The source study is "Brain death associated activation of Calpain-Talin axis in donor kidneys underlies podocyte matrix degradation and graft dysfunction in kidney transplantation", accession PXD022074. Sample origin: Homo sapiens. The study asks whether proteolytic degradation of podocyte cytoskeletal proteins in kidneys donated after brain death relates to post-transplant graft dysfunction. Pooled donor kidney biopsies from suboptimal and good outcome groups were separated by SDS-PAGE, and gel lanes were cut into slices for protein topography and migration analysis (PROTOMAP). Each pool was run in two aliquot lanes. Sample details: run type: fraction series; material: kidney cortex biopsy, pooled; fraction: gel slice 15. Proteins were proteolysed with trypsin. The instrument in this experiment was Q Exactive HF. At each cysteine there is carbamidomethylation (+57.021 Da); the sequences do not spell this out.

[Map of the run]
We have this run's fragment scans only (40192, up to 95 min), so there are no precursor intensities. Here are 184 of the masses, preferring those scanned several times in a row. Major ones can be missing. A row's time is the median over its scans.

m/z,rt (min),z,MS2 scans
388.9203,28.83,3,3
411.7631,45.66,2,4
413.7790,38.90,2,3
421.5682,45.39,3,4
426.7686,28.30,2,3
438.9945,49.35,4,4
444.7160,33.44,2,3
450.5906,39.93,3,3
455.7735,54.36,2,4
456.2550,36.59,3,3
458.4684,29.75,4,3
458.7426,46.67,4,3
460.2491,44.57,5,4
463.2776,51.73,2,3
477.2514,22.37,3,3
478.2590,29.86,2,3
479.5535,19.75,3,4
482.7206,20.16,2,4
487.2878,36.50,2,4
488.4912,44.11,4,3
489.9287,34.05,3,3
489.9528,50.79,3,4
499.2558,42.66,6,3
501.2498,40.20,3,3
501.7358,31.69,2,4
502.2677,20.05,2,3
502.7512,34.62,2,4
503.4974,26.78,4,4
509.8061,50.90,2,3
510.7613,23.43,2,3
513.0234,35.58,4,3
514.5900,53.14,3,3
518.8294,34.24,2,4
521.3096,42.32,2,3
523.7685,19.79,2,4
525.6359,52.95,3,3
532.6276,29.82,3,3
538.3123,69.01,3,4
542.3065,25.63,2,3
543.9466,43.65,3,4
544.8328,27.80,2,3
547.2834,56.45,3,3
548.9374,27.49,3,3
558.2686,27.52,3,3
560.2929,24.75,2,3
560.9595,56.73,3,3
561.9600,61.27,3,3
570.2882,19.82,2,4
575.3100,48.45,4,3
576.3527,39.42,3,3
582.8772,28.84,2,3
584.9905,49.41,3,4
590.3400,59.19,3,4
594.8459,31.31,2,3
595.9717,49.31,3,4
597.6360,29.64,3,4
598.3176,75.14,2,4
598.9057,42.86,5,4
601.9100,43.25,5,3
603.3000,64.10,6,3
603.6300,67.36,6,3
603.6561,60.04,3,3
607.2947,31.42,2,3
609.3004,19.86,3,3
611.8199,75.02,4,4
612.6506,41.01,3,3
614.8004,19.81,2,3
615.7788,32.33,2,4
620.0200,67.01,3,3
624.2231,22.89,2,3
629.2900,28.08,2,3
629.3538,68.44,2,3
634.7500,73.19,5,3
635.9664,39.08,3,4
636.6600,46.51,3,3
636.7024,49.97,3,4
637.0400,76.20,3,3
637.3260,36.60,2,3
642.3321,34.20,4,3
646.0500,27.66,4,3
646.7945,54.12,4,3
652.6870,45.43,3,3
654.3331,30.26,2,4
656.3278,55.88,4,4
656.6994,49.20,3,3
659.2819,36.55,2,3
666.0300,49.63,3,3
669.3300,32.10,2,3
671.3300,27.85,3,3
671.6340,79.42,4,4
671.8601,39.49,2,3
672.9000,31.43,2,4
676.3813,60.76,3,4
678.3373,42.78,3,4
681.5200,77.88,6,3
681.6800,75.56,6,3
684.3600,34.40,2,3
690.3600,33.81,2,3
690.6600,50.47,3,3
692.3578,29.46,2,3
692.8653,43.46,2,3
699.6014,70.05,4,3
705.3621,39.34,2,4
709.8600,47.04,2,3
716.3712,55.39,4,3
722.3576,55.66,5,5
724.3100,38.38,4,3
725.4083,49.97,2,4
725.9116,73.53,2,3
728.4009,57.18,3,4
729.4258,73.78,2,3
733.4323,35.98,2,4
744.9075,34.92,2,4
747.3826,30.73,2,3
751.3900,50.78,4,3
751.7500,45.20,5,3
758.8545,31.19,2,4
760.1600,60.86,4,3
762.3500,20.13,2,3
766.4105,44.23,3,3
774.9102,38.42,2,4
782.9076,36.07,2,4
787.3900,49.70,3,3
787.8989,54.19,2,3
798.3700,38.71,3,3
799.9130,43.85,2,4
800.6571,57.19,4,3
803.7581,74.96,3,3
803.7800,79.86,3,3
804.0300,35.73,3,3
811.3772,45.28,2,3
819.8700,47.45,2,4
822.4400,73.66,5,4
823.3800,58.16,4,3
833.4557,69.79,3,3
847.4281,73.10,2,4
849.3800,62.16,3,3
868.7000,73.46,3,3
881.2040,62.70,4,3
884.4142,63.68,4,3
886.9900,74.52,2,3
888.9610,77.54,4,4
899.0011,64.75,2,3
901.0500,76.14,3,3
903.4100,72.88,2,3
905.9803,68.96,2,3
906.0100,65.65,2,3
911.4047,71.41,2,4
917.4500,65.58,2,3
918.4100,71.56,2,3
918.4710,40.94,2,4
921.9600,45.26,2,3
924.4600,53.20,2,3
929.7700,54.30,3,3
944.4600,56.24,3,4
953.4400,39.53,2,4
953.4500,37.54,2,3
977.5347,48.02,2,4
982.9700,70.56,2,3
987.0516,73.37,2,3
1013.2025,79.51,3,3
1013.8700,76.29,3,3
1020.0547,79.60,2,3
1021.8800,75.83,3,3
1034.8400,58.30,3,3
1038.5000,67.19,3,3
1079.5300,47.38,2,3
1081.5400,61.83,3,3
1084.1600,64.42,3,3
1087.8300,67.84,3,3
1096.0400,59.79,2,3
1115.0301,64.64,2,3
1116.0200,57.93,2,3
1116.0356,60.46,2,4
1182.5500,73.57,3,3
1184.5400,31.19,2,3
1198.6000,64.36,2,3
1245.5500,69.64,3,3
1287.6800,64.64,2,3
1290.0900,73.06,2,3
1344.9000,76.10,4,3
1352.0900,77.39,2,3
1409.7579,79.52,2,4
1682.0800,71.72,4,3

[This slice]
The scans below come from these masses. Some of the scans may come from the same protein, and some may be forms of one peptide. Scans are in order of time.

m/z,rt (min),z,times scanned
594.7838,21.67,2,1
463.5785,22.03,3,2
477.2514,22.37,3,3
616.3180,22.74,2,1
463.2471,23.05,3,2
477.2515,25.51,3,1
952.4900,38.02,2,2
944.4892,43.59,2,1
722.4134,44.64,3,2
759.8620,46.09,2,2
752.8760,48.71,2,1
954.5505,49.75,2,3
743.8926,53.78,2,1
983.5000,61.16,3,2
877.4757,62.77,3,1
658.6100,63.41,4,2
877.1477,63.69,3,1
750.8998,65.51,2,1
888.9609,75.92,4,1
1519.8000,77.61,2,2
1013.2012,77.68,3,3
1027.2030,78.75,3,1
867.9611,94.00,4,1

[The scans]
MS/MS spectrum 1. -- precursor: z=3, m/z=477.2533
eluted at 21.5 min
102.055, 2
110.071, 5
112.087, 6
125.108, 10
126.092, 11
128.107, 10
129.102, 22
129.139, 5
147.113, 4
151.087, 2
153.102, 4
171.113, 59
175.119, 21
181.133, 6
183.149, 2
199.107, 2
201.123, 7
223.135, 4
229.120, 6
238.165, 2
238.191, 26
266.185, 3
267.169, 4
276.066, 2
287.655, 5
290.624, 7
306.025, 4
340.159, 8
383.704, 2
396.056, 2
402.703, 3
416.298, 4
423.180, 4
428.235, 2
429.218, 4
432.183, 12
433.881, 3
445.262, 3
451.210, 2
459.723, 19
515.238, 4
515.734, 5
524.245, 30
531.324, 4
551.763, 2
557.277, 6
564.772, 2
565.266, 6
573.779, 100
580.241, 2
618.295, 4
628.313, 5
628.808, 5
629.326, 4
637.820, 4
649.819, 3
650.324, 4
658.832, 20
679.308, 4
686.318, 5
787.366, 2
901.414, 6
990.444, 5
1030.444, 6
Interpretation: [+42.0106]-IKVENTEENRR, 75%; or IK[+42.0106]VENTEENRR, 10%
Fragment assignments (first sequence): 102.055 immonium E, 112.087 immonium R-NH3, 128.107 a1, 175.119 y1, 201.123 internal-VE-CO, 223.135 y3²⁺, 229.120 internal-VE, 266.185 b2-H2O, 267.169 b2-NH3, 287.655 y4²⁺, 402.703 y6²⁺, 428.235 y3-NH3, 445.262 y3, 451.210 y7-NH3²⁺, 459.723 y7²⁺, 515.238 y8-H2O²⁺, 515.734 y8-NH3²⁺, 524.245 y8²⁺, 557.277 y4-NH3, 564.772 y9-H2O²⁺, 565.266 y9-NH3²⁺, 573.779 y9²⁺, 628.313 b10²⁺, 637.820 y10²⁺, 686.318 y5-NH3, 787.366 y6-NH3, 901.414 y7-NH3, 1030.444 y8-NH3

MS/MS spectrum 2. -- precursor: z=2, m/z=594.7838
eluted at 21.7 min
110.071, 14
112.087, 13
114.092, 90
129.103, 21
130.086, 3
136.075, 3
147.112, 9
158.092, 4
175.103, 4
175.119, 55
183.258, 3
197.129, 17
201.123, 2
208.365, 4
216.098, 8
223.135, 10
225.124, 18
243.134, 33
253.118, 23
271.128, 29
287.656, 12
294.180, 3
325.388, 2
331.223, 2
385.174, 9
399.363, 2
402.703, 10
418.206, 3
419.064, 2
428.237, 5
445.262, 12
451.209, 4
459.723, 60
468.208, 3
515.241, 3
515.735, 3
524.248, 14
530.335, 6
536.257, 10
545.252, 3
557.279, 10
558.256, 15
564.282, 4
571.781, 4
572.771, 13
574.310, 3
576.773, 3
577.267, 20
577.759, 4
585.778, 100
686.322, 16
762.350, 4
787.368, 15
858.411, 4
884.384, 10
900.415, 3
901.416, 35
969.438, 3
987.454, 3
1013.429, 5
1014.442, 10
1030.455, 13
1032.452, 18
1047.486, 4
Interpretation: [+42.0106]-VENTEENRR, 90%
Fragment assignments: 112.087 immonium R-NH3, 114.092 a1, 158.092 y1-NH3, 175.119 y1, 216.098 internal-NT, 243.134 a2, 253.118 b2-H2O, 271.128 b2, 287.656 y4²⁺, 331.223 y2, 385.174 b3, 402.703 y6²⁺, 428.237 y3-NH3, 445.262 y3, 451.209 y7-NH3²⁺, 459.723 y7²⁺, 468.208 b4-H2O, 515.241 y8-H2O²⁺, 515.735 y8-NH3²⁺, 524.248 y8²⁺, 557.279 y4-NH3, 574.310 y4, 585.778 precursor-H2O²⁺, 686.322 y5-NH3, 787.368 y6-NH3, 900.415 y7-H2O, 901.416 y7-NH3, 1014.442 b8, 1030.455 y8-NH3, 1047.486 y8

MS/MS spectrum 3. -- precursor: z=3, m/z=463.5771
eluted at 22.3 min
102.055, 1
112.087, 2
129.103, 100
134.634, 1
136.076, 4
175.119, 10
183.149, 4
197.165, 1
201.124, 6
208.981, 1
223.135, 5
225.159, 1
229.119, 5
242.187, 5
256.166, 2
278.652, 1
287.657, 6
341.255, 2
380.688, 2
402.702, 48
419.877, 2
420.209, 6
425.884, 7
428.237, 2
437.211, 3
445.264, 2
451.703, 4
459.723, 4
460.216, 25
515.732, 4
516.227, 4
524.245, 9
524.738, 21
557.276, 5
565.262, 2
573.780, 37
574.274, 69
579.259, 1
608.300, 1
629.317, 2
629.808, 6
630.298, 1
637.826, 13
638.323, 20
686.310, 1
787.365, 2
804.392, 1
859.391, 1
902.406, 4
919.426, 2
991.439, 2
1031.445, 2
Against scan 2, the neutral mass is about 200.16 Da heavier. Recurring here: that scan's y1, y3, y4²⁺ and y6²⁺.
Interpretation: IKVEN[+0.9840]TEENRR, 99%
Fragment assignments: 102.055 immonium E, 112.087 immonium R-NH3, 175.119 y1, 201.124 internal-VE-CO, 223.135 y3²⁺, 225.159 b2-NH3, 229.119 internal-VE, 242.187 b2, 278.652 y4-H2O²⁺, 287.657 y4²⁺, 341.255 b3, 402.702 y6²⁺, 425.884 y10³⁺, 428.237 y3-NH3, 445.264 y3, 451.703 y7-NH3²⁺, 460.216 y7²⁺, 515.732 y8-H2O²⁺, 516.227 y8-NH3²⁺, 524.738 y8²⁺, 557.276 y4-NH3, 565.262 y9-H2O²⁺, 574.274 y9²⁺, 629.317 y10-H2O²⁺, 629.808 y10-NH3²⁺, 638.323 y10²⁺, 787.365 y6-NH3, 804.392 y6, 902.406 y7-NH3, 919.426 y7, 1031.445 y8-NH3

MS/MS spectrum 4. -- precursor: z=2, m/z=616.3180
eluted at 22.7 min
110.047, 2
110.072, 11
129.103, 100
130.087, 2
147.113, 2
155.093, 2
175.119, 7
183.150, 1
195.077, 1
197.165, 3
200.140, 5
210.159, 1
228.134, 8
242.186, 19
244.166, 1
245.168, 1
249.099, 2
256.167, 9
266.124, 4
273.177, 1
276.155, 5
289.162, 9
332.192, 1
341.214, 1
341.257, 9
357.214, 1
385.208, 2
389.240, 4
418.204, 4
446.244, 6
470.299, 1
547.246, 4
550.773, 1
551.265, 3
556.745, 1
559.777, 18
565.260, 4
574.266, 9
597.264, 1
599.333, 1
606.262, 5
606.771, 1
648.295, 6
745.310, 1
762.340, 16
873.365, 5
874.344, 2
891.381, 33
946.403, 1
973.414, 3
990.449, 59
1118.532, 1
Against scan 3, this peptide measures about 157.09 Da lighter. Shared peaks include that scan's b2, b3 and y1. Moved by the same mass, divided by the ion's charge: that scan's y7 to 762.340 (y6 here), y10²⁺ to 559.777 (y9²⁺ here).
Interpretation: IKVENTEENR, 99%
Fragment assignments: 175.119 y1, 242.186 b2, 289.162 y2, 341.257 b3, 357.214 internal-KVE, 418.204 y3, 470.299 b4, 547.246 y4, 550.773 y9-H2O²⁺, 551.265 y9-NH3²⁺, 559.777 y9²⁺, 648.295 y5, 745.310 y6-NH3, 762.340 y6, 873.365 y7-H2O, 874.344 y7-NH3, 891.381 y7, 973.414 y8-NH3, 990.449 y8

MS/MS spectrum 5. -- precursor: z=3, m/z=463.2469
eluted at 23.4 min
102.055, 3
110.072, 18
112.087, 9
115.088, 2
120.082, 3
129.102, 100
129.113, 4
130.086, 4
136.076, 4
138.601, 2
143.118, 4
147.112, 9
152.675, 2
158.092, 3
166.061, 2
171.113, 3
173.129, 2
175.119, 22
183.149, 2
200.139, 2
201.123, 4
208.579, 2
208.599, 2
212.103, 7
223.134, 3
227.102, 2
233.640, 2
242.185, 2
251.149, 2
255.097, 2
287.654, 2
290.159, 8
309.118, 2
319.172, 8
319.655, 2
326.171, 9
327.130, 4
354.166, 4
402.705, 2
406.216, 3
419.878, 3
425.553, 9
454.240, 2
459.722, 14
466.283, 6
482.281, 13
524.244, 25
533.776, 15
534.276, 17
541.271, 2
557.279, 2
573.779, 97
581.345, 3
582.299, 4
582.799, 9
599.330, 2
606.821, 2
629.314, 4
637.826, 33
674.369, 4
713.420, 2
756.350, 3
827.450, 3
Relative to scan 3, this peptide measures about 0.99 Da lighter. Recurring here: that scan's b2, y1, y3²⁺, y4²⁺ and y6²⁺. Shifted by that mass, divided by the ion's charge: scan 3's y7²⁺ to 459.722, y8²⁺ to 524.244, y9²⁺ to 573.779, y10²⁺ to 637.826, y10³⁺ to 425.553.
Interpretation: IKVENTEENRR, 99%
Fragment assignments: 102.055 immonium E, 112.087 immonium R-NH3, 129.113 immonium R, 158.092 y1-NH3, 175.119 y1, 223.134 y3²⁺, 242.185 b2, 287.654 y4²⁺, 402.705 y6²⁺, 425.553 y10³⁺, 459.722 y7²⁺, 524.244 y8²⁺, 557.279 y4-NH3, 573.779 y9²⁺, 629.314 y10-NH3²⁺, 637.826 y10²⁺

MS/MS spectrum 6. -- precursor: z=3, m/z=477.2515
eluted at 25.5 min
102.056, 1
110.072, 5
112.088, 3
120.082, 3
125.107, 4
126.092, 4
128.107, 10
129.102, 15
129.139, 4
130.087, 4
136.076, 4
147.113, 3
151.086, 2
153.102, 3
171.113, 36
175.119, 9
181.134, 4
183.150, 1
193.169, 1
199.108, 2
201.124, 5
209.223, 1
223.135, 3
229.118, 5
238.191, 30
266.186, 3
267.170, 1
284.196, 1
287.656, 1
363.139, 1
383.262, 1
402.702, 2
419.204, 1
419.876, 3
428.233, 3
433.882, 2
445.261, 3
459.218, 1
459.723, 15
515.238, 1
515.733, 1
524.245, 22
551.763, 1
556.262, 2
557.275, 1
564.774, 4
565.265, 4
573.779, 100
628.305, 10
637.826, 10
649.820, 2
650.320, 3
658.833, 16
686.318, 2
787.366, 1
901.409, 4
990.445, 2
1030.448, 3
Relative to scan 5, the neutral mass is about 42.01 Da heavier. The peaks in common include scan 5's y1, y3²⁺, y4²⁺, y6²⁺, y7²⁺, y8²⁺, y9²⁺ and y10²⁺. Shifted by that mass: that scan's b2 to 284.196.
Interpretation: [+42.0106]-IKVENTEENRR, 85%
Fragment assignments: 102.056 immonium E, 112.088 immonium R-NH3, 128.107 a1, 175.119 y1, 201.124 internal-VE-CO, 223.135 y3²⁺, 229.118 internal-VE, 266.186 b2-H2O, 267.170 b2-NH3, 284.196 b2, 287.656 y4²⁺, 383.262 b3, 402.702 y6²⁺, 428.233 y3-NH3, 445.261 y3, 459.723 y7²⁺, 515.238 y8-H2O²⁺, 515.733 y8-NH3²⁺, 524.245 y8²⁺, 557.275 y4-NH3, 564.774 y9-H2O²⁺, 565.265 y9-NH3²⁺, 573.779 y9²⁺, 637.826 y10²⁺, 686.318 y5-NH3, 787.366 y6-NH3, 901.409 y7-NH3, 1030.448 y8-NH3

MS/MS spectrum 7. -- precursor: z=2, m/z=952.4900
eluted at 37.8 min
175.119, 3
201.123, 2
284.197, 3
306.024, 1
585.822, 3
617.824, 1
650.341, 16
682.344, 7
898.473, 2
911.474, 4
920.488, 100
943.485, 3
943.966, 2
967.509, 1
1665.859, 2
Interpretation: GILAADESVGTM[+15.9949]GNRLQR, 60%
Fragment assignments: 175.119 y1, 284.197 b3, 585.822 y11-CH4SO²⁺, 617.824 y11²⁺, 650.341 y12-CH4SO²⁺, 682.344 y12²⁺, 920.488 precursor-CH4SO²⁺, 943.485 precursor-H2O²⁺, 943.966 precursor-NH3²⁺, 1665.859 b17-CH4SO

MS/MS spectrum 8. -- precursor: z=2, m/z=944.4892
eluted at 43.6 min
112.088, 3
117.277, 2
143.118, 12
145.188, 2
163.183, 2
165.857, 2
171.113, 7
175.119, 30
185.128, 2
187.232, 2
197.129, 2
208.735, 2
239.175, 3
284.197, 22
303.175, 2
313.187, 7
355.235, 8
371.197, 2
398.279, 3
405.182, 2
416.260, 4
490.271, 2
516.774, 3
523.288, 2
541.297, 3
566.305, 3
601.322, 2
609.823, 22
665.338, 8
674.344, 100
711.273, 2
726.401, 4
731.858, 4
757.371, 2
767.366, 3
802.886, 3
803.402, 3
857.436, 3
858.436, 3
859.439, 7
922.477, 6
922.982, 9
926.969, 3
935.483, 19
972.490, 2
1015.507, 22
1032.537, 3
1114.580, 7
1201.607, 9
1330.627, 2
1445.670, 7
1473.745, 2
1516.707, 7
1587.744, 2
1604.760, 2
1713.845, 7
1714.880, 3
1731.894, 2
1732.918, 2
Interpretation: GILAADESVGTMGNRLQR, 99%
Fragment assignments: 112.088 immonium R-NH3, 143.118 a2, 171.113 b2, 175.119 y1, 185.128 internal-LA, 284.197 b3, 303.175 y2, 355.235 b4, 416.260 y3, 516.774 y9²⁺, 523.288 b6-H2O, 541.297 b6, 566.305 y10²⁺, 609.823 y11²⁺, 665.338 y12-H2O²⁺, 674.344 y12²⁺, 726.401 y6-NH3, 731.858 y13²⁺, 757.371 b8, 767.366 y14²⁺, 802.886 y15²⁺, 857.436 b17²⁺, 859.439 y16²⁺, 935.483 precursor-H2O²⁺, 1015.507 y9-NH3, 1032.537 y9, 1114.580 y10-NH3, 1201.607 y11-NH3, 1445.670 y13-NH3, 1516.707 y14-NH3, 1587.744 y15-NH3, 1604.760 y15, 1713.845 b17

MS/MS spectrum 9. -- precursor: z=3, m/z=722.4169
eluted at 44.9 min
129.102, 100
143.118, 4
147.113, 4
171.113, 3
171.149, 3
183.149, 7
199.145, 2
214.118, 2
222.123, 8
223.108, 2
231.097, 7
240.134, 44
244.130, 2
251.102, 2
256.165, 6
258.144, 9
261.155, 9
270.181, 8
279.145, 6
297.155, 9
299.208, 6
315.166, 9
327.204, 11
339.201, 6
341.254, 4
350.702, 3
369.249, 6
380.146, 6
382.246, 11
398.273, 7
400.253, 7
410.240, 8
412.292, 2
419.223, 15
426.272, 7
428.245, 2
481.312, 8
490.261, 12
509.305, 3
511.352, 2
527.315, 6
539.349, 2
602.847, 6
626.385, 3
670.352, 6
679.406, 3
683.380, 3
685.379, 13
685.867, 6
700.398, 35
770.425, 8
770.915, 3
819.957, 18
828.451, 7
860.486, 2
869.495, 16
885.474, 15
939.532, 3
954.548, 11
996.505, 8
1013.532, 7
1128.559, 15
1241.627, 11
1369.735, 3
Interpretation: EKGIVVGIKLDQGGAPLAGTNK, 99%
Fragment assignments: 129.102 y1-H2O, 143.118 internal-GI-CO, 147.113 y1, 171.113 internal-GI, 171.149 internal-VV-CO, 199.145 internal-VV, 240.134 b2-H2O, 244.130 y2-NH3, 256.165 internal-VVG, 258.144 b2, 261.155 y2, 270.181 internal-GIV, 297.155 b3-H2O, 299.208 internal-KGI, 315.166 b3, 339.201 internal-GAPL, 350.702 y7²⁺, 369.249 internal-GIVV, 398.273 internal-KGIV, 400.253 a4, 410.240 b4-H2O, 412.292 internal-GIKL, 419.223 y4, 428.245 b4, 490.261 y5, 509.305 b5-H2O, 527.315 b5, 626.385 b6, 685.379 y14²⁺, 700.398 y7, 770.425 y16²⁺, 819.957 y17²⁺, 828.451 y9, 860.486 y18-H2O²⁺, 869.495 y18²⁺, 885.474 y10, 954.548 y20²⁺, 996.505 y11-NH3, 1013.532 y11, 1128.559 y12, 1369.735 y14

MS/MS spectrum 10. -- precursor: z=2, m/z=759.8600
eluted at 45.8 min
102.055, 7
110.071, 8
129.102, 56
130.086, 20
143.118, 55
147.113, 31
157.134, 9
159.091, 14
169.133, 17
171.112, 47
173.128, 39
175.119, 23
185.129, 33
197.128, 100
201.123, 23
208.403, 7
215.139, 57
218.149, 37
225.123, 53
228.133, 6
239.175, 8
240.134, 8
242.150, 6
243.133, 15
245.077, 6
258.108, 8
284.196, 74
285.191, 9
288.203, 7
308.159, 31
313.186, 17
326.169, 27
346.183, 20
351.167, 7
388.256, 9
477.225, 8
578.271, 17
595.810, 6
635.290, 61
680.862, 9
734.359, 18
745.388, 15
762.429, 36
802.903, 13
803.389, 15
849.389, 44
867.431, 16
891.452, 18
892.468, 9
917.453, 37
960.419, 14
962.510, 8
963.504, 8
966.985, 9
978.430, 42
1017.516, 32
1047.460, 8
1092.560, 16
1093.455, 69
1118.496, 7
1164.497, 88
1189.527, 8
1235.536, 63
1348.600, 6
Compared with scan 8, the neutral mass is about 369.26 Da lighter. The peaks in common include scan 8's b2, b3 and y1.
Interpretation: GILAADES[+27.9949]VGTMGNR, 90%
Fragment assignments: 102.055 immonium E, 143.118 a2, 157.134 internal-LA-CO, 171.112 b2, 175.119 y1, 185.129 internal-LA, 245.077 internal-DE, 258.108 internal-AAD, 284.196 b3, 346.183 y3, 477.225 y4, 578.271 y5, 635.290 y6, 734.359 y7, 849.389 y8, 960.419 y9-H2O, 978.430 y9, 1093.455 y10, 1164.497 y11, 1235.536 y12, 1348.600 y13

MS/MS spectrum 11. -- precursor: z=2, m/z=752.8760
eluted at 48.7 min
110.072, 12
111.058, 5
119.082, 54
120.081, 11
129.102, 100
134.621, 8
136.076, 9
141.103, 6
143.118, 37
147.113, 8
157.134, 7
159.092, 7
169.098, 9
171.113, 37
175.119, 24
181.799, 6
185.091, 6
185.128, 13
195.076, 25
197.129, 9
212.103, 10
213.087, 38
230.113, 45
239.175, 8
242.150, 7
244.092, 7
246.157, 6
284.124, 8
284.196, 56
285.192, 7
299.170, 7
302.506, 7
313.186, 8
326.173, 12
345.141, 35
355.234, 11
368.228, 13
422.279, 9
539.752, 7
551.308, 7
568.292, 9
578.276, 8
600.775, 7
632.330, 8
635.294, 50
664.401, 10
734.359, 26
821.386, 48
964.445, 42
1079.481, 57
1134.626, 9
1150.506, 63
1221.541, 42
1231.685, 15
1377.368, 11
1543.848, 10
Against scan 10, the neutral mass is about 13.97 Da lighter. The peaks in common include scan 10's b2, b3, y1, y5, y6 and y7. Shifted by that mass: that scan's y9 to 964.445, y10 to 1079.481, y11 to 1150.506, y12 to 1221.541.
Interpretation: GILAADE[+14.0157]SVGTMGNR, 90%
Fragment assignments: 143.118 a2, 157.134 internal-LA-CO, 171.113 b2, 175.119 y1, 185.128 internal-LA, 284.196 b3, 355.234 b4, 578.276 y5, 635.294 y6, 734.359 y7, 821.386 y8, 964.445 y9, 1079.481 y10, 1150.506 y11, 1221.541 y12

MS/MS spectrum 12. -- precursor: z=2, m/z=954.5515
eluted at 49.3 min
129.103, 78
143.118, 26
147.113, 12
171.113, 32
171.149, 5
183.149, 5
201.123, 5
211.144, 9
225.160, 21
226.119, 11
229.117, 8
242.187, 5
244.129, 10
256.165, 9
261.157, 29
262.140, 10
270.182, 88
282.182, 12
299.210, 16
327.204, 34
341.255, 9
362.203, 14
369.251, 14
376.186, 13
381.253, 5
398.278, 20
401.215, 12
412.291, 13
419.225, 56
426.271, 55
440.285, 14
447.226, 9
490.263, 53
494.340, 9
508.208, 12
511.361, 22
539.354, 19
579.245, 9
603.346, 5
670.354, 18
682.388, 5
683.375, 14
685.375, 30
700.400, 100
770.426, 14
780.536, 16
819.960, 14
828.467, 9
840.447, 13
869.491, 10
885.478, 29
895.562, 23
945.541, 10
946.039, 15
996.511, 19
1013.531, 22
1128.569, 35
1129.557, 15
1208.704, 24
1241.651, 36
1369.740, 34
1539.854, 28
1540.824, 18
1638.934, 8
Relative to scan 9, the neutral mass is about 257.14 Da lighter. Shared peaks include scan 9's y10, y11, y12, y14, y14²⁺, y16²⁺, y17²⁺ and y18²⁺. Moved by the same mass: scan 9's b5 to 270.182 (b3 here), b6 to 369.251 (b4 here).
Interpretation: GIVVGIKLDQGGAPLAGTNK, 99%
Fragment assignments: 129.103 y1-H2O, 143.118 a2, 147.113 y1, 171.113 b2, 183.149 internal-PL-CO, 201.123 internal-LD-CO, 211.144 internal-PL, 226.119 internal-GAP, 229.117 internal-LD, 242.187 a3, 244.129 y2-NH3, 256.165 internal-VVG, 261.157 y2, 270.182 b3, 282.182 internal-APL, 299.210 internal-GIK, 341.255 a4, 362.203 y3, 369.251 b4, 398.278 a5, 401.215 y4-H2O, 412.291 internal-GIKL, 419.225 y4, 426.271 b5, 490.263 y5, 511.361 a6, 539.354 b6, 603.346 y6, 682.388 y7-H2O, 683.375 y7-NH3, 685.375 y14²⁺, 700.400 y7, 770.426 y16²⁺, 780.536 b8, 819.960 y17²⁺, 828.467 y9, 869.491 y18²⁺, 885.478 y10, 895.562 b9, 945.541 precursor-H2O²⁺, 946.039 precursor-NH3²⁺, 996.511 y11-NH3, 1013.531 y11, 1128.569 y12, 1208.704 b13, 1241.651 y13, 1369.740 y14, 1539.854 y16, 1638.934 y17

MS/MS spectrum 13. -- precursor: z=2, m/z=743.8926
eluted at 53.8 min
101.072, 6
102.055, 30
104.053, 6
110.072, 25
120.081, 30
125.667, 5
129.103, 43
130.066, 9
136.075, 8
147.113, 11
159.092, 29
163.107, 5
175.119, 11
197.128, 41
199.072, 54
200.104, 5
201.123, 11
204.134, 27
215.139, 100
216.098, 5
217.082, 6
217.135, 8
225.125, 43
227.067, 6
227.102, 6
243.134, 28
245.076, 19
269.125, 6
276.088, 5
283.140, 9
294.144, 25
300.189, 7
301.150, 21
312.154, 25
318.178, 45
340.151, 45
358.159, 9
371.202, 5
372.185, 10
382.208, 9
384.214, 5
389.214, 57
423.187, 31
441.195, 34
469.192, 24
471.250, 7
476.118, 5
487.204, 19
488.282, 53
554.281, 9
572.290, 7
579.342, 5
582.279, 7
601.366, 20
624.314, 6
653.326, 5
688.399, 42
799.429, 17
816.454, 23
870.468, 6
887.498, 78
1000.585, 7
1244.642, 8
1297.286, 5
Interpretation: ELS[+27.9949]EIAQSIVANGK, 90%
Fragment assignments: 101.072 immonium Q, 102.055 a1, 129.103 y1-H2O, 147.113 y1, 200.104 internal-AQ, 201.123 internal-SI, 204.134 y2, 215.139 a2, 216.098 internal-QS, 217.082 internal-S[+27.9949]E-CO, 225.125 b2-H2O, 227.067 internal-S[+27.9949]E-H2O, 243.134 b2, 245.076 internal-S[+27.9949]E, 300.189 internal-SIV, 301.150 y3-NH3, 318.178 y3, 340.151 b3-H2O, 358.159 b3, 371.202 y4-H2O, 372.185 y4-NH3, 389.214 y4, 469.192 b4-H2O, 471.250 y5-NH3, 487.204 b4, 488.282 y5, 582.279 b5-H2O, 601.366 y6, 688.399 y7, 799.429 y8-NH3, 816.454 y8, 870.468 y9-NH3, 887.498 y9, 1000.585 y10, 1244.642 y12

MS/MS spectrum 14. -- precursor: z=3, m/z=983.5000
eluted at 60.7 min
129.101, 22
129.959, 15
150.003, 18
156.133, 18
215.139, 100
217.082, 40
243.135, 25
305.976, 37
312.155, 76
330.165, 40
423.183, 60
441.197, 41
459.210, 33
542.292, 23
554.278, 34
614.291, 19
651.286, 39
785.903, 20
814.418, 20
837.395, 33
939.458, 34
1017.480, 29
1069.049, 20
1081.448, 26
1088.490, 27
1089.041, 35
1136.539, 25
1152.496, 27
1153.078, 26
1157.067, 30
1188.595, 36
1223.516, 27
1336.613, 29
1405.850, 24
Interpretation: ELSEIAQSIVAN[+0.9840]GKGILAADESVGTM[+15.9949]GNR via the M+1 peak, 90%
Fragment assignments: 215.139 a2, 217.082 internal-SE, 243.135 b2, 312.155 b3-H2O, 330.165 b3, 441.197 b4-H2O, 459.210 b4, 554.278 b5-H2O, 651.286 y6, 837.395 y8, 939.458 y19²⁺, 1081.448 y10, 1088.490 y11-CH4SO, 1089.041 y22²⁺, 1152.496 y11, 1153.078 y23²⁺, 1188.595 y24²⁺, 1223.516 y12, 1336.613 y13

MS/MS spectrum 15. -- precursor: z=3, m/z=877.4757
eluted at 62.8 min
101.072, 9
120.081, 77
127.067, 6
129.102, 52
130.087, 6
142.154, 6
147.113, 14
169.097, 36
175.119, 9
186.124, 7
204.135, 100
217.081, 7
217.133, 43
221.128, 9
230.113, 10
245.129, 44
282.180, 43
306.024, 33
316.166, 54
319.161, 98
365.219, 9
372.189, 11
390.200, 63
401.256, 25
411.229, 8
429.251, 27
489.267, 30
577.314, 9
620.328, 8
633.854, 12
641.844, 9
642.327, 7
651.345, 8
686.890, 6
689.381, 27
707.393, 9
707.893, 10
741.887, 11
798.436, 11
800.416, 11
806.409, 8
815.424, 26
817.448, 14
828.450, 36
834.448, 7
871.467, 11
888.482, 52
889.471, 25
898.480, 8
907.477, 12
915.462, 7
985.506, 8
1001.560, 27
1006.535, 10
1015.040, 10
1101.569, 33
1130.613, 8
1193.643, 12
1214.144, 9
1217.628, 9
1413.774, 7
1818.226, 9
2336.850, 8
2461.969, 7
Interpretation: FPALTQEQKKELSEIAQSIVAN[+0.9840]GK, 99%
Fragment assignments: 101.072 immonium Q, 120.081 immonium F, 129.102 y1-H2O, 130.087 y1-NH3, 147.113 y1, 169.097 internal-PA, 186.124 y2-H2O, 204.135 y2, 217.081 internal-SE, 217.133 a2, 230.113 internal-TQ, 245.129 b2, 282.180 internal-PAL, 316.166 b3, 319.161 y3, 372.189 y4-H2O, 390.200 y4, 401.256 a4, 429.251 b4, 489.267 y5, 577.314 b10-H2O²⁺, 641.844 b11-H2O²⁺, 642.327 b11-NH3²⁺, 689.381 y7, 707.393 b12²⁺, 707.893 b12²⁺ iso1, 800.416 y8-NH3, 815.424 b14²⁺, 817.448 y8, 828.450 y23³⁺, 871.467 precursor-H2O³⁺, 888.482 y9, 898.480 b16-H2O²⁺, 907.477 b16²⁺, 915.462 b8, 1001.560 y10, 1006.535 b18-NH3²⁺, 1015.040 b18²⁺, 1101.569 y20²⁺, 1130.613 y11, 1193.643 y22²⁺, 1214.144 b22²⁺, 1217.628 y12, 1413.774 b12

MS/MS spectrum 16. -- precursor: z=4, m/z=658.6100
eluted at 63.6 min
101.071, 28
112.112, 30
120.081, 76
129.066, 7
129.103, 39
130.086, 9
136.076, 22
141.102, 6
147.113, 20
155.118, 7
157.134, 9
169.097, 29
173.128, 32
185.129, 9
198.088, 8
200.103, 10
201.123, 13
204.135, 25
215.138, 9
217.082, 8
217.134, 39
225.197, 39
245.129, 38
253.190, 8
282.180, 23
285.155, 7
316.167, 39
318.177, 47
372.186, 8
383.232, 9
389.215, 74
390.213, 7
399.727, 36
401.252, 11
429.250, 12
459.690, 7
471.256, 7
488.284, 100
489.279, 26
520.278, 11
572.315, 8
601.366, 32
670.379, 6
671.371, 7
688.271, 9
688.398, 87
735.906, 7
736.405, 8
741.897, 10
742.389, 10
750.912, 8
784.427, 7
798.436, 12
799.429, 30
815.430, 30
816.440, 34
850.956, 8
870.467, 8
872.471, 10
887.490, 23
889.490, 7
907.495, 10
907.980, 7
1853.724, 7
Interpretation: FPALTQEQKKELSEIAQSIVANGK via the M+2 peak, 98%
Fragment assignments: 101.071 immonium Q, 120.081 immonium F, 129.103 y1-H2O, 130.086 y1-NH3, 141.102 internal-PA-CO, 147.113 y1, 157.134 internal-AL-CO, 169.097 internal-PA, 173.128 internal-LS-CO, 185.129 internal-AL, 200.103 internal-AQ, 201.123 internal-LS, 204.135 y2, 215.138 internal-LT, 217.082 internal-SE, 217.134 a2, 245.129 b2, 282.180 internal-PAL, 285.155 internal-VAN, 316.167 b3, 318.177 y3, 372.186 y4-NH3, 383.232 internal-PALT, 389.215 y4, 399.727 y8-H2O²⁺, 401.252 a4, 429.250 b4, 471.256 y5-NH3, 488.284 y5, 601.366 y6, 671.371 y7-NH3, 688.398 y7, 741.897 b13-H2O²⁺, 742.389 b13-NH3²⁺, 750.912 b13²⁺, 799.429 y8-NH3, 815.430 b14²⁺, 870.467 y9-NH3, 887.490 y9, 907.495 b16²⁺

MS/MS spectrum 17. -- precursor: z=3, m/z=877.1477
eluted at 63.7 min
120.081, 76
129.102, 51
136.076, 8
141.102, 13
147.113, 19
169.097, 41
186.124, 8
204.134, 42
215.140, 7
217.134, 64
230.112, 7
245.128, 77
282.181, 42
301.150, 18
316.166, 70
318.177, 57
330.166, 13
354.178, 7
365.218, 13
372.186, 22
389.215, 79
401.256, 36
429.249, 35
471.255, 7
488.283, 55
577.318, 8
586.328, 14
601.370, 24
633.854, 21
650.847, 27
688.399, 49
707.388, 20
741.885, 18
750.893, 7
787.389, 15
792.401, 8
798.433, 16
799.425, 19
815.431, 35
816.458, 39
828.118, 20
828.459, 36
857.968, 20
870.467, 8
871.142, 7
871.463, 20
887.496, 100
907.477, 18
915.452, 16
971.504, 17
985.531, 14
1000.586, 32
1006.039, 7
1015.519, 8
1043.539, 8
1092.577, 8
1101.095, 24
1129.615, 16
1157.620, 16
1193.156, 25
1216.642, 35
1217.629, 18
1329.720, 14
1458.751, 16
Compared with scan 15, the neutral mass is about 0.98 Da lighter. The peaks in common include that scan's b3, b4, b8, b12²⁺, b14²⁺, b16²⁺, y1 and y2. Shifted by that mass: scan 15's y3 to 318.177, y4 to 389.215, y5 to 488.283, y7 to 688.399, y8 to 816.458.
Interpretation: FPALTQEQKKELSEIAQSIVANGK, 99%
Fragment assignments: 120.081 immonium F, 129.102 y1-H2O, 141.102 internal-PA-CO, 147.113 y1, 169.097 internal-PA, 186.124 y2-H2O, 204.134 y2, 215.140 internal-LT, 217.134 a2, 230.112 internal-TQ, 245.128 b2, 282.181 internal-PAL, 301.150 y3-NH3, 316.166 b3, 318.177 y3, 330.166 internal-ELS, 372.186 y4-NH3, 389.215 y4, 401.256 a4, 429.249 b4, 471.255 y5-NH3, 488.283 y5, 577.318 b10-H2O²⁺, 586.328 b10²⁺, 601.370 y6, 650.847 b11²⁺, 688.399 y7, 707.388 b12²⁺, 750.893 b13²⁺, 787.389 b7, 798.433 y8-H2O, 799.425 y8-NH3, 815.431 b14²⁺, 816.458 y8, 828.118 y23³⁺, 828.459 y23³⁺ iso1, 870.467 y9-NH3, 871.142 precursor-H2O³⁺, 871.463 precursor-NH3³⁺, 887.496 y9, 907.477 b16²⁺, 915.452 b8, 971.504 b17²⁺, 1000.586 y10, 1006.039 b18-H2O²⁺, 1043.539 b9, 1092.577 y20-NH3²⁺, 1101.095 y20²⁺, 1129.615 y11, 1157.620 y21²⁺, 1193.156 y22²⁺, 1216.642 y12, 1329.720 y13, 1458.751 y14

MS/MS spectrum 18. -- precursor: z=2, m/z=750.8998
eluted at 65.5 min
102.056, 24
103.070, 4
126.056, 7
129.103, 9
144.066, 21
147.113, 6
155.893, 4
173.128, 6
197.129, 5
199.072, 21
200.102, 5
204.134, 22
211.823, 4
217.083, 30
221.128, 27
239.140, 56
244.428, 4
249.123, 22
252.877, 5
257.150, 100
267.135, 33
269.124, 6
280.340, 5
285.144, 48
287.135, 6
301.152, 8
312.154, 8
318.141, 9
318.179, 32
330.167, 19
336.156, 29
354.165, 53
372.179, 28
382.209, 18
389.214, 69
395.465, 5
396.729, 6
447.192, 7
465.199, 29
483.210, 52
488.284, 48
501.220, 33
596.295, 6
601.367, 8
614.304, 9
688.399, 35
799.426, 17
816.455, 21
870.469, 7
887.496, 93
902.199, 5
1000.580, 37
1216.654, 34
Against scan 13, the neutral mass is about 14.01 Da heavier. Shared peaks include scan 13's y3, y4, y5, y6, y7, y8, y9 and y10. Shifted by that mass: that scan's b3 to 372.179, b4 to 501.220.
Interpretation: [+42.0106]-ELSEIAQSIVANGK, 85%
Fragment assignments: 102.056 immonium E, 129.103 y1-H2O, 144.066 a1, 147.113 y1, 199.072 internal-SE-H2O, 200.102 internal-AQ, 204.134 y2, 217.083 internal-SE, 257.150 a2, 267.135 b2-H2O, 269.124 internal-AQS-H2O, 285.144 b2, 287.135 internal-AQS, 301.152 y3-NH3, 312.154 internal-LSE-H2O, 318.179 y3, 330.167 internal-LSE, 354.165 b3-H2O, 372.179 b3, 389.214 y4, 483.210 b4-H2O, 488.284 y5, 501.220 b4, 596.295 b5-H2O, 601.367 y6, 614.304 b5, 688.399 y7, 799.426 y8-NH3, 816.455 y8, 870.469 y9-NH3, 887.496 y9, 1000.580 y10, 1216.654 y12

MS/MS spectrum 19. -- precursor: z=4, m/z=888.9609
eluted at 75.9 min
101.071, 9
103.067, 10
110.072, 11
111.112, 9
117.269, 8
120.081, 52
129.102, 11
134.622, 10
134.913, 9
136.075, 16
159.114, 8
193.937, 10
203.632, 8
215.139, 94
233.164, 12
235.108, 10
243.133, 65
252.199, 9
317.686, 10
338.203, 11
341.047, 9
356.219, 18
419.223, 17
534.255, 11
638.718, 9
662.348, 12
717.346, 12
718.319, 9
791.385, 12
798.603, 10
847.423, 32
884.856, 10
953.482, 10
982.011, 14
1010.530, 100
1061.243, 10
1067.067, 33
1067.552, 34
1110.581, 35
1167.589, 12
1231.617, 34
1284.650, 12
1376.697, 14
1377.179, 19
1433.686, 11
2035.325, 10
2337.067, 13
Interpretation: EILFSVDSSINQSIGGVILFHETLYQKDSQGK, 90%
Fragment assignments: 101.071 immonium Q, 110.072 immonium H, 120.081 immonium F, 129.102 y1-H2O, 136.075 immonium Y, 215.139 a2, 235.108 internal-FS, 243.133 b2, 338.203 b3-H2O, 356.219 b3, 419.223 y4, 534.255 y5, 662.348 y6, 717.346 y12²⁺, 847.423 y14²⁺, 953.482 y8, 982.011 y17²⁺, 1010.530 y18²⁺, 1067.067 y19²⁺, 1110.581 y20²⁺, 1167.589 y10, 1231.617 y22²⁺, 1433.686 y12

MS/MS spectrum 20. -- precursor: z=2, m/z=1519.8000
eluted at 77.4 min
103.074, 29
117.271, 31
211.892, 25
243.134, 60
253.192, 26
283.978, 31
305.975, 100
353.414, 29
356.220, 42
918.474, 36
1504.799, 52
Interpretation: EILFSVDSSINQSIGGVILFHETLYQK via the M+1 peak, 50%; or EILFSVDSSIN[+0.9840]QSIGGVILFHETLYQK, 5%
Fragment assignments (first sequence): 243.134 b2, 356.220 b3, 918.474 y7, 1504.799 y13

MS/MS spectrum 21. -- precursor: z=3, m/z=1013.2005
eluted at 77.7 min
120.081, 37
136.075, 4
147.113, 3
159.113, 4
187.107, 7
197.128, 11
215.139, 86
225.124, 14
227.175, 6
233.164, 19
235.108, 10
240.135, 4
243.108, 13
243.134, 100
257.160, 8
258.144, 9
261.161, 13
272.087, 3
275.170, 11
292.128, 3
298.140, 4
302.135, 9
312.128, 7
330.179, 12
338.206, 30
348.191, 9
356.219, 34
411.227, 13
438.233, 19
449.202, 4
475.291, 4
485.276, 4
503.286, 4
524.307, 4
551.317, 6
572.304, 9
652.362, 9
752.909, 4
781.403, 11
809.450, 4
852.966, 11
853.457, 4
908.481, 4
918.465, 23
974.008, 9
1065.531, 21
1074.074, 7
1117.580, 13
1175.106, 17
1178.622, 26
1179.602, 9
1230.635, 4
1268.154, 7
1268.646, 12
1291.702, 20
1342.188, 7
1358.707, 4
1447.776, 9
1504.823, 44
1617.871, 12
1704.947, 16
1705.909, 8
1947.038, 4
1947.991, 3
Relative to scan 19, the neutral mass is about 515.23 Da lighter. Shared peaks include that scan's b2 and b3. Shifted by that mass, divided by the ion's charge: that scan's y6 to 147.113 (y1 here), y10 to 652.362 (y5 here), y12 to 918.465 (y7 here), y18²⁺ to 752.909 (y13²⁺ here), y19²⁺ to 809.450 (y14²⁺ here).
Interpretation: EILFSVDSSINQSIGGVILFHETLYQK, 99%
Fragment assignments: 120.081 immonium F, 136.075 immonium Y, 147.113 y1, 159.113 internal-SV-CO, 187.107 internal-SV, 215.139 a2, 225.124 b2-H2O, 227.175 internal-IL, 233.164 internal-LF-CO, 235.108 internal-FS, 243.108 internal-NQ, 243.134 b2, 257.160 y2-H2O, 258.144 y2-NH3, 261.161 internal-LF, 275.170 y2, 292.128 internal-YQ, 302.135 internal-SVD, 330.179 internal-LFS-H2O, 338.206 b3-H2O, 348.191 internal-LFS, 356.219 b3, 438.233 y3, 449.202 internal-FSVD, 475.291 a4, 485.276 b4-H2O, 503.286 b4, 551.317 y4, 572.304 b5-H2O, 652.362 y5, 752.909 y13²⁺, 781.403 y6, 809.450 y14²⁺, 852.966 y15²⁺, 908.481 y16-NH3²⁺, 918.465 y7, 974.008 y17²⁺, 1065.531 y8, 1074.074 y19²⁺, 1117.580 y20²⁺, 1175.106 y21²⁺, 1178.622 y9, 1268.154 y23²⁺, 1268.646 y23²⁺ iso1, 1291.702 y10, 1447.776 y12, 1504.823 y13, 1704.947 y15, 1947.038 y17

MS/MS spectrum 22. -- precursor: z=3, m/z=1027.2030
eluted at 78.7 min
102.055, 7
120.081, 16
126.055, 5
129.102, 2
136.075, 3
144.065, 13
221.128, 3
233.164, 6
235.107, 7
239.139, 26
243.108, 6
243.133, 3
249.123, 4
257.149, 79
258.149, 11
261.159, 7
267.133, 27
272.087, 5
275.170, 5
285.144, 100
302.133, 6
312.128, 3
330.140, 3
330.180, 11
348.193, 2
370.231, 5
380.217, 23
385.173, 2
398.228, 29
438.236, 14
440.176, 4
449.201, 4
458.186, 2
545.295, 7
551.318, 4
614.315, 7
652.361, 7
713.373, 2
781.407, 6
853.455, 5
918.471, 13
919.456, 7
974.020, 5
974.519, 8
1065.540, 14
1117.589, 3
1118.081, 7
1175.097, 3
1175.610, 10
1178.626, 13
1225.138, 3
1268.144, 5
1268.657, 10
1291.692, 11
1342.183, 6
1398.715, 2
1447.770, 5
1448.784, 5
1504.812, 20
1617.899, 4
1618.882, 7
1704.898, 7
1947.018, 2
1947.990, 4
Relative to scan 21, this peptide measures about 42.01 Da heavier. The peaks in common include that scan's y10, y12, y13, y17, y17²⁺, y20²⁺, y21²⁺ and y23²⁺. Shifted by that mass: scan 21's b2 to 285.144, b3 to 398.228, b4 to 545.295.
Interpretation: [+42.0106]-EILFSVDSSINQSIGGVILFHETLYQK, 85%
Fragment assignments: 102.055 immonium E, 120.081 immonium F, 129.102 y1-H2O, 136.075 immonium Y, 144.065 a1, 233.164 internal-LF-CO, 235.107 internal-FS, 243.108 internal-NQ, 257.149 a2, 258.149 y2-NH3, 261.159 internal-LF, 267.133 b2-H2O, 275.170 y2, 285.144 b2, 302.133 internal-SVD, 312.128 internal-NQS-H2O, 330.140 internal-NQS, 330.180 internal-LFS-H2O, 348.193 internal-LFS, 370.231 a3, 380.217 b3-H2O, 398.228 b3, 438.236 y3, 449.201 internal-FSVD, 545.295 b4, 551.318 y4, 614.315 b5-H2O, 652.361 y5, 713.373 b6-H2O, 781.407 y6, 918.471 y7, 974.020 y17²⁺, 974.519 y17²⁺ iso1, 1065.540 y8, 1117.589 y20²⁺, 1175.097 y21²⁺, 1178.626 y9, 1268.144 y23²⁺, 1291.692 y10, 1447.770 y12, 1448.784 y12 iso1, 1504.812 y13, 1617.899 y14, 1704.898 y15, 1947.018 y17

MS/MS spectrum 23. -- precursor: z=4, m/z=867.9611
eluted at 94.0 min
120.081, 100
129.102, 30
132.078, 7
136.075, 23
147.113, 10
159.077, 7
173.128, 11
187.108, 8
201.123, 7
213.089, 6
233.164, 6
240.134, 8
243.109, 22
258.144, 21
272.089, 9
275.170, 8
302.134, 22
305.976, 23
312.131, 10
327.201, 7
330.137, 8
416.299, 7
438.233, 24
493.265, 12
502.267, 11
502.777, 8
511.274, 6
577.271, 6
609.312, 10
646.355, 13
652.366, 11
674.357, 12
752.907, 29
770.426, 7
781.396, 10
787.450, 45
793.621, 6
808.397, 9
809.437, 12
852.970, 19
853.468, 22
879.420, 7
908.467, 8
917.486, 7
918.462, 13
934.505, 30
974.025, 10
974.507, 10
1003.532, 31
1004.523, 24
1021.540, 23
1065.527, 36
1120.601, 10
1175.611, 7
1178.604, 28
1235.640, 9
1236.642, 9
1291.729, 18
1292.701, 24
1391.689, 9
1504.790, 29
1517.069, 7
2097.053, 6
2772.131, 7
Relative to scan 21, this peptide measures about 431.24 Da heavier. The peaks in common include scan 21's y7, y8, y9, y10, y13²⁺, y14²⁺, y15²⁺ and y17²⁺. Moved by the same mass: scan 21's b2 to 674.357 (b5 here), b3 to 787.450 (b6 here), b4 to 934.505 (b7 here).
Interpretation: QFREILFSVDSSINQSIGGVILFHETLYQK, 99%
Fragment assignments: 120.081 immonium F, 129.102 y1-H2O, 136.075 immonium Y, 147.113 y1, 173.128 internal-SI-CO, 187.108 internal-SV, 201.123 internal-SI, 243.109 internal-NQ, 258.144 y2-NH3, 275.170 y2, 302.134 internal-SVD, 312.131 internal-NQS-H2O, 327.201 internal-IGGV, 330.137 internal-NQS, 438.233 y3, 502.267 y13³⁺, 511.274 b8²⁺, 609.312 b10-H2O²⁺, 646.355 y10²⁺, 652.366 y5, 674.357 b5, 752.907 y13²⁺, 770.426 b6-NH3, 781.396 y6, 787.450 b6, 809.437 y14²⁺, 852.970 y15²⁺, 853.468 y15²⁺ iso1, 908.467 y16-NH3²⁺, 917.486 b7-NH3, 918.462 y7, 934.505 b7, 974.025 y17²⁺, 974.507 b17-NH3²⁺, 1003.532 b8-H2O, 1004.523 b8-NH3, 1021.540 b8, 1065.527 y8, 1120.601 b9, 1178.604 y9, 1235.640 b10, 1236.642 b10 iso1, 1291.729 y10, 1391.689 b12-H2O, 1504.790 y13

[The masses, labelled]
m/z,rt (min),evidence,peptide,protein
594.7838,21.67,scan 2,[+42.0106]-VENTEENRR,ALDOB (or a close relative)
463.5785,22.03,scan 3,IKVEN[+0.9840]TEENRR,ALDOB
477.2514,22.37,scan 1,[+42.0106]-IKVENTEENRR (site uncertain),ALDOB
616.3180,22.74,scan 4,IKVENTEENR,ALDOB
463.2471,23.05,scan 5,IKVENTEENRR,ALDOB
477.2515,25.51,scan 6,[+42.0106]-IKVENTEENRR,ALDOB
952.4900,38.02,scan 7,GILAADESVGTM[+15.9949]GNRLQR (uncertain),"ALDOB, if the peptide is right"
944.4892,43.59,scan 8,GILAADESVGTMGNRLQR,ALDOB
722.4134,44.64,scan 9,EKGIVVGIKLDQGGAPLAGTNK,ALDOB
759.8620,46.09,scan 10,GILAADES[+27.9949]VGTMGNR,ALDOB
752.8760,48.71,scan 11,GILAADE[+14.0157]SVGTMGNR,ALDOB
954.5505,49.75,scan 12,GIVVGIKLDQGGAPLAGTNK,ALDOB
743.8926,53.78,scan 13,ELS[+27.9949]EIAQSIVANGK,ALDOB
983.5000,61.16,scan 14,ELSEIAQSIVAN[+0.9840]GKGILAADESVGTM[+15.9949]GNR via the M+1 peak,ALDOB
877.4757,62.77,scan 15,FPALTQEQKKELSEIAQSIVAN[+0.9840]GK,ALDOB
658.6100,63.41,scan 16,FPALTQEQKKELSEIAQSIVANGK via the M+2 peak,ALDOB
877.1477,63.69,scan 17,FPALTQEQKKELSEIAQSIVANGK,ALDOB
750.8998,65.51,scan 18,[+42.0106]-ELSEIAQSIVANGK,ALDOB
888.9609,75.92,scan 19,EILFSVDSSINQSIGGVILFHETLYQKDSQGK,ALDOB
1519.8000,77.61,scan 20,EILFSVDSSINQSIGGVILFHETLYQK via the M+1 peak (uncertain),"ALDOB, if the peptide is right"
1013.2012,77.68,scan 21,EILFSVDSSINQSIGGVILFHETLYQK,ALDOB
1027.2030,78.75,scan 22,[+42.0106]-EILFSVDSSINQSIGGVILFHETLYQK,ALDOB
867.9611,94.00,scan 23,QFREILFSVDSSINQSIGGVILFHETLYQK,ALDOB

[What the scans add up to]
- Scans 1, 2, 3, 4, 5, 6, 8, 9, 10, 11, 12, 13, 14, 15, 16, 17, 18, 19, 21, 22 and 23: 13 peptides of Fructose-bisphosphate aldolase B (ALDOB, P05062). These scans cover residues 5-92 and 100-121 of its 364 residues. 1 of the peptides could also come from a close relative. Scans 7 and 20 may belong here too.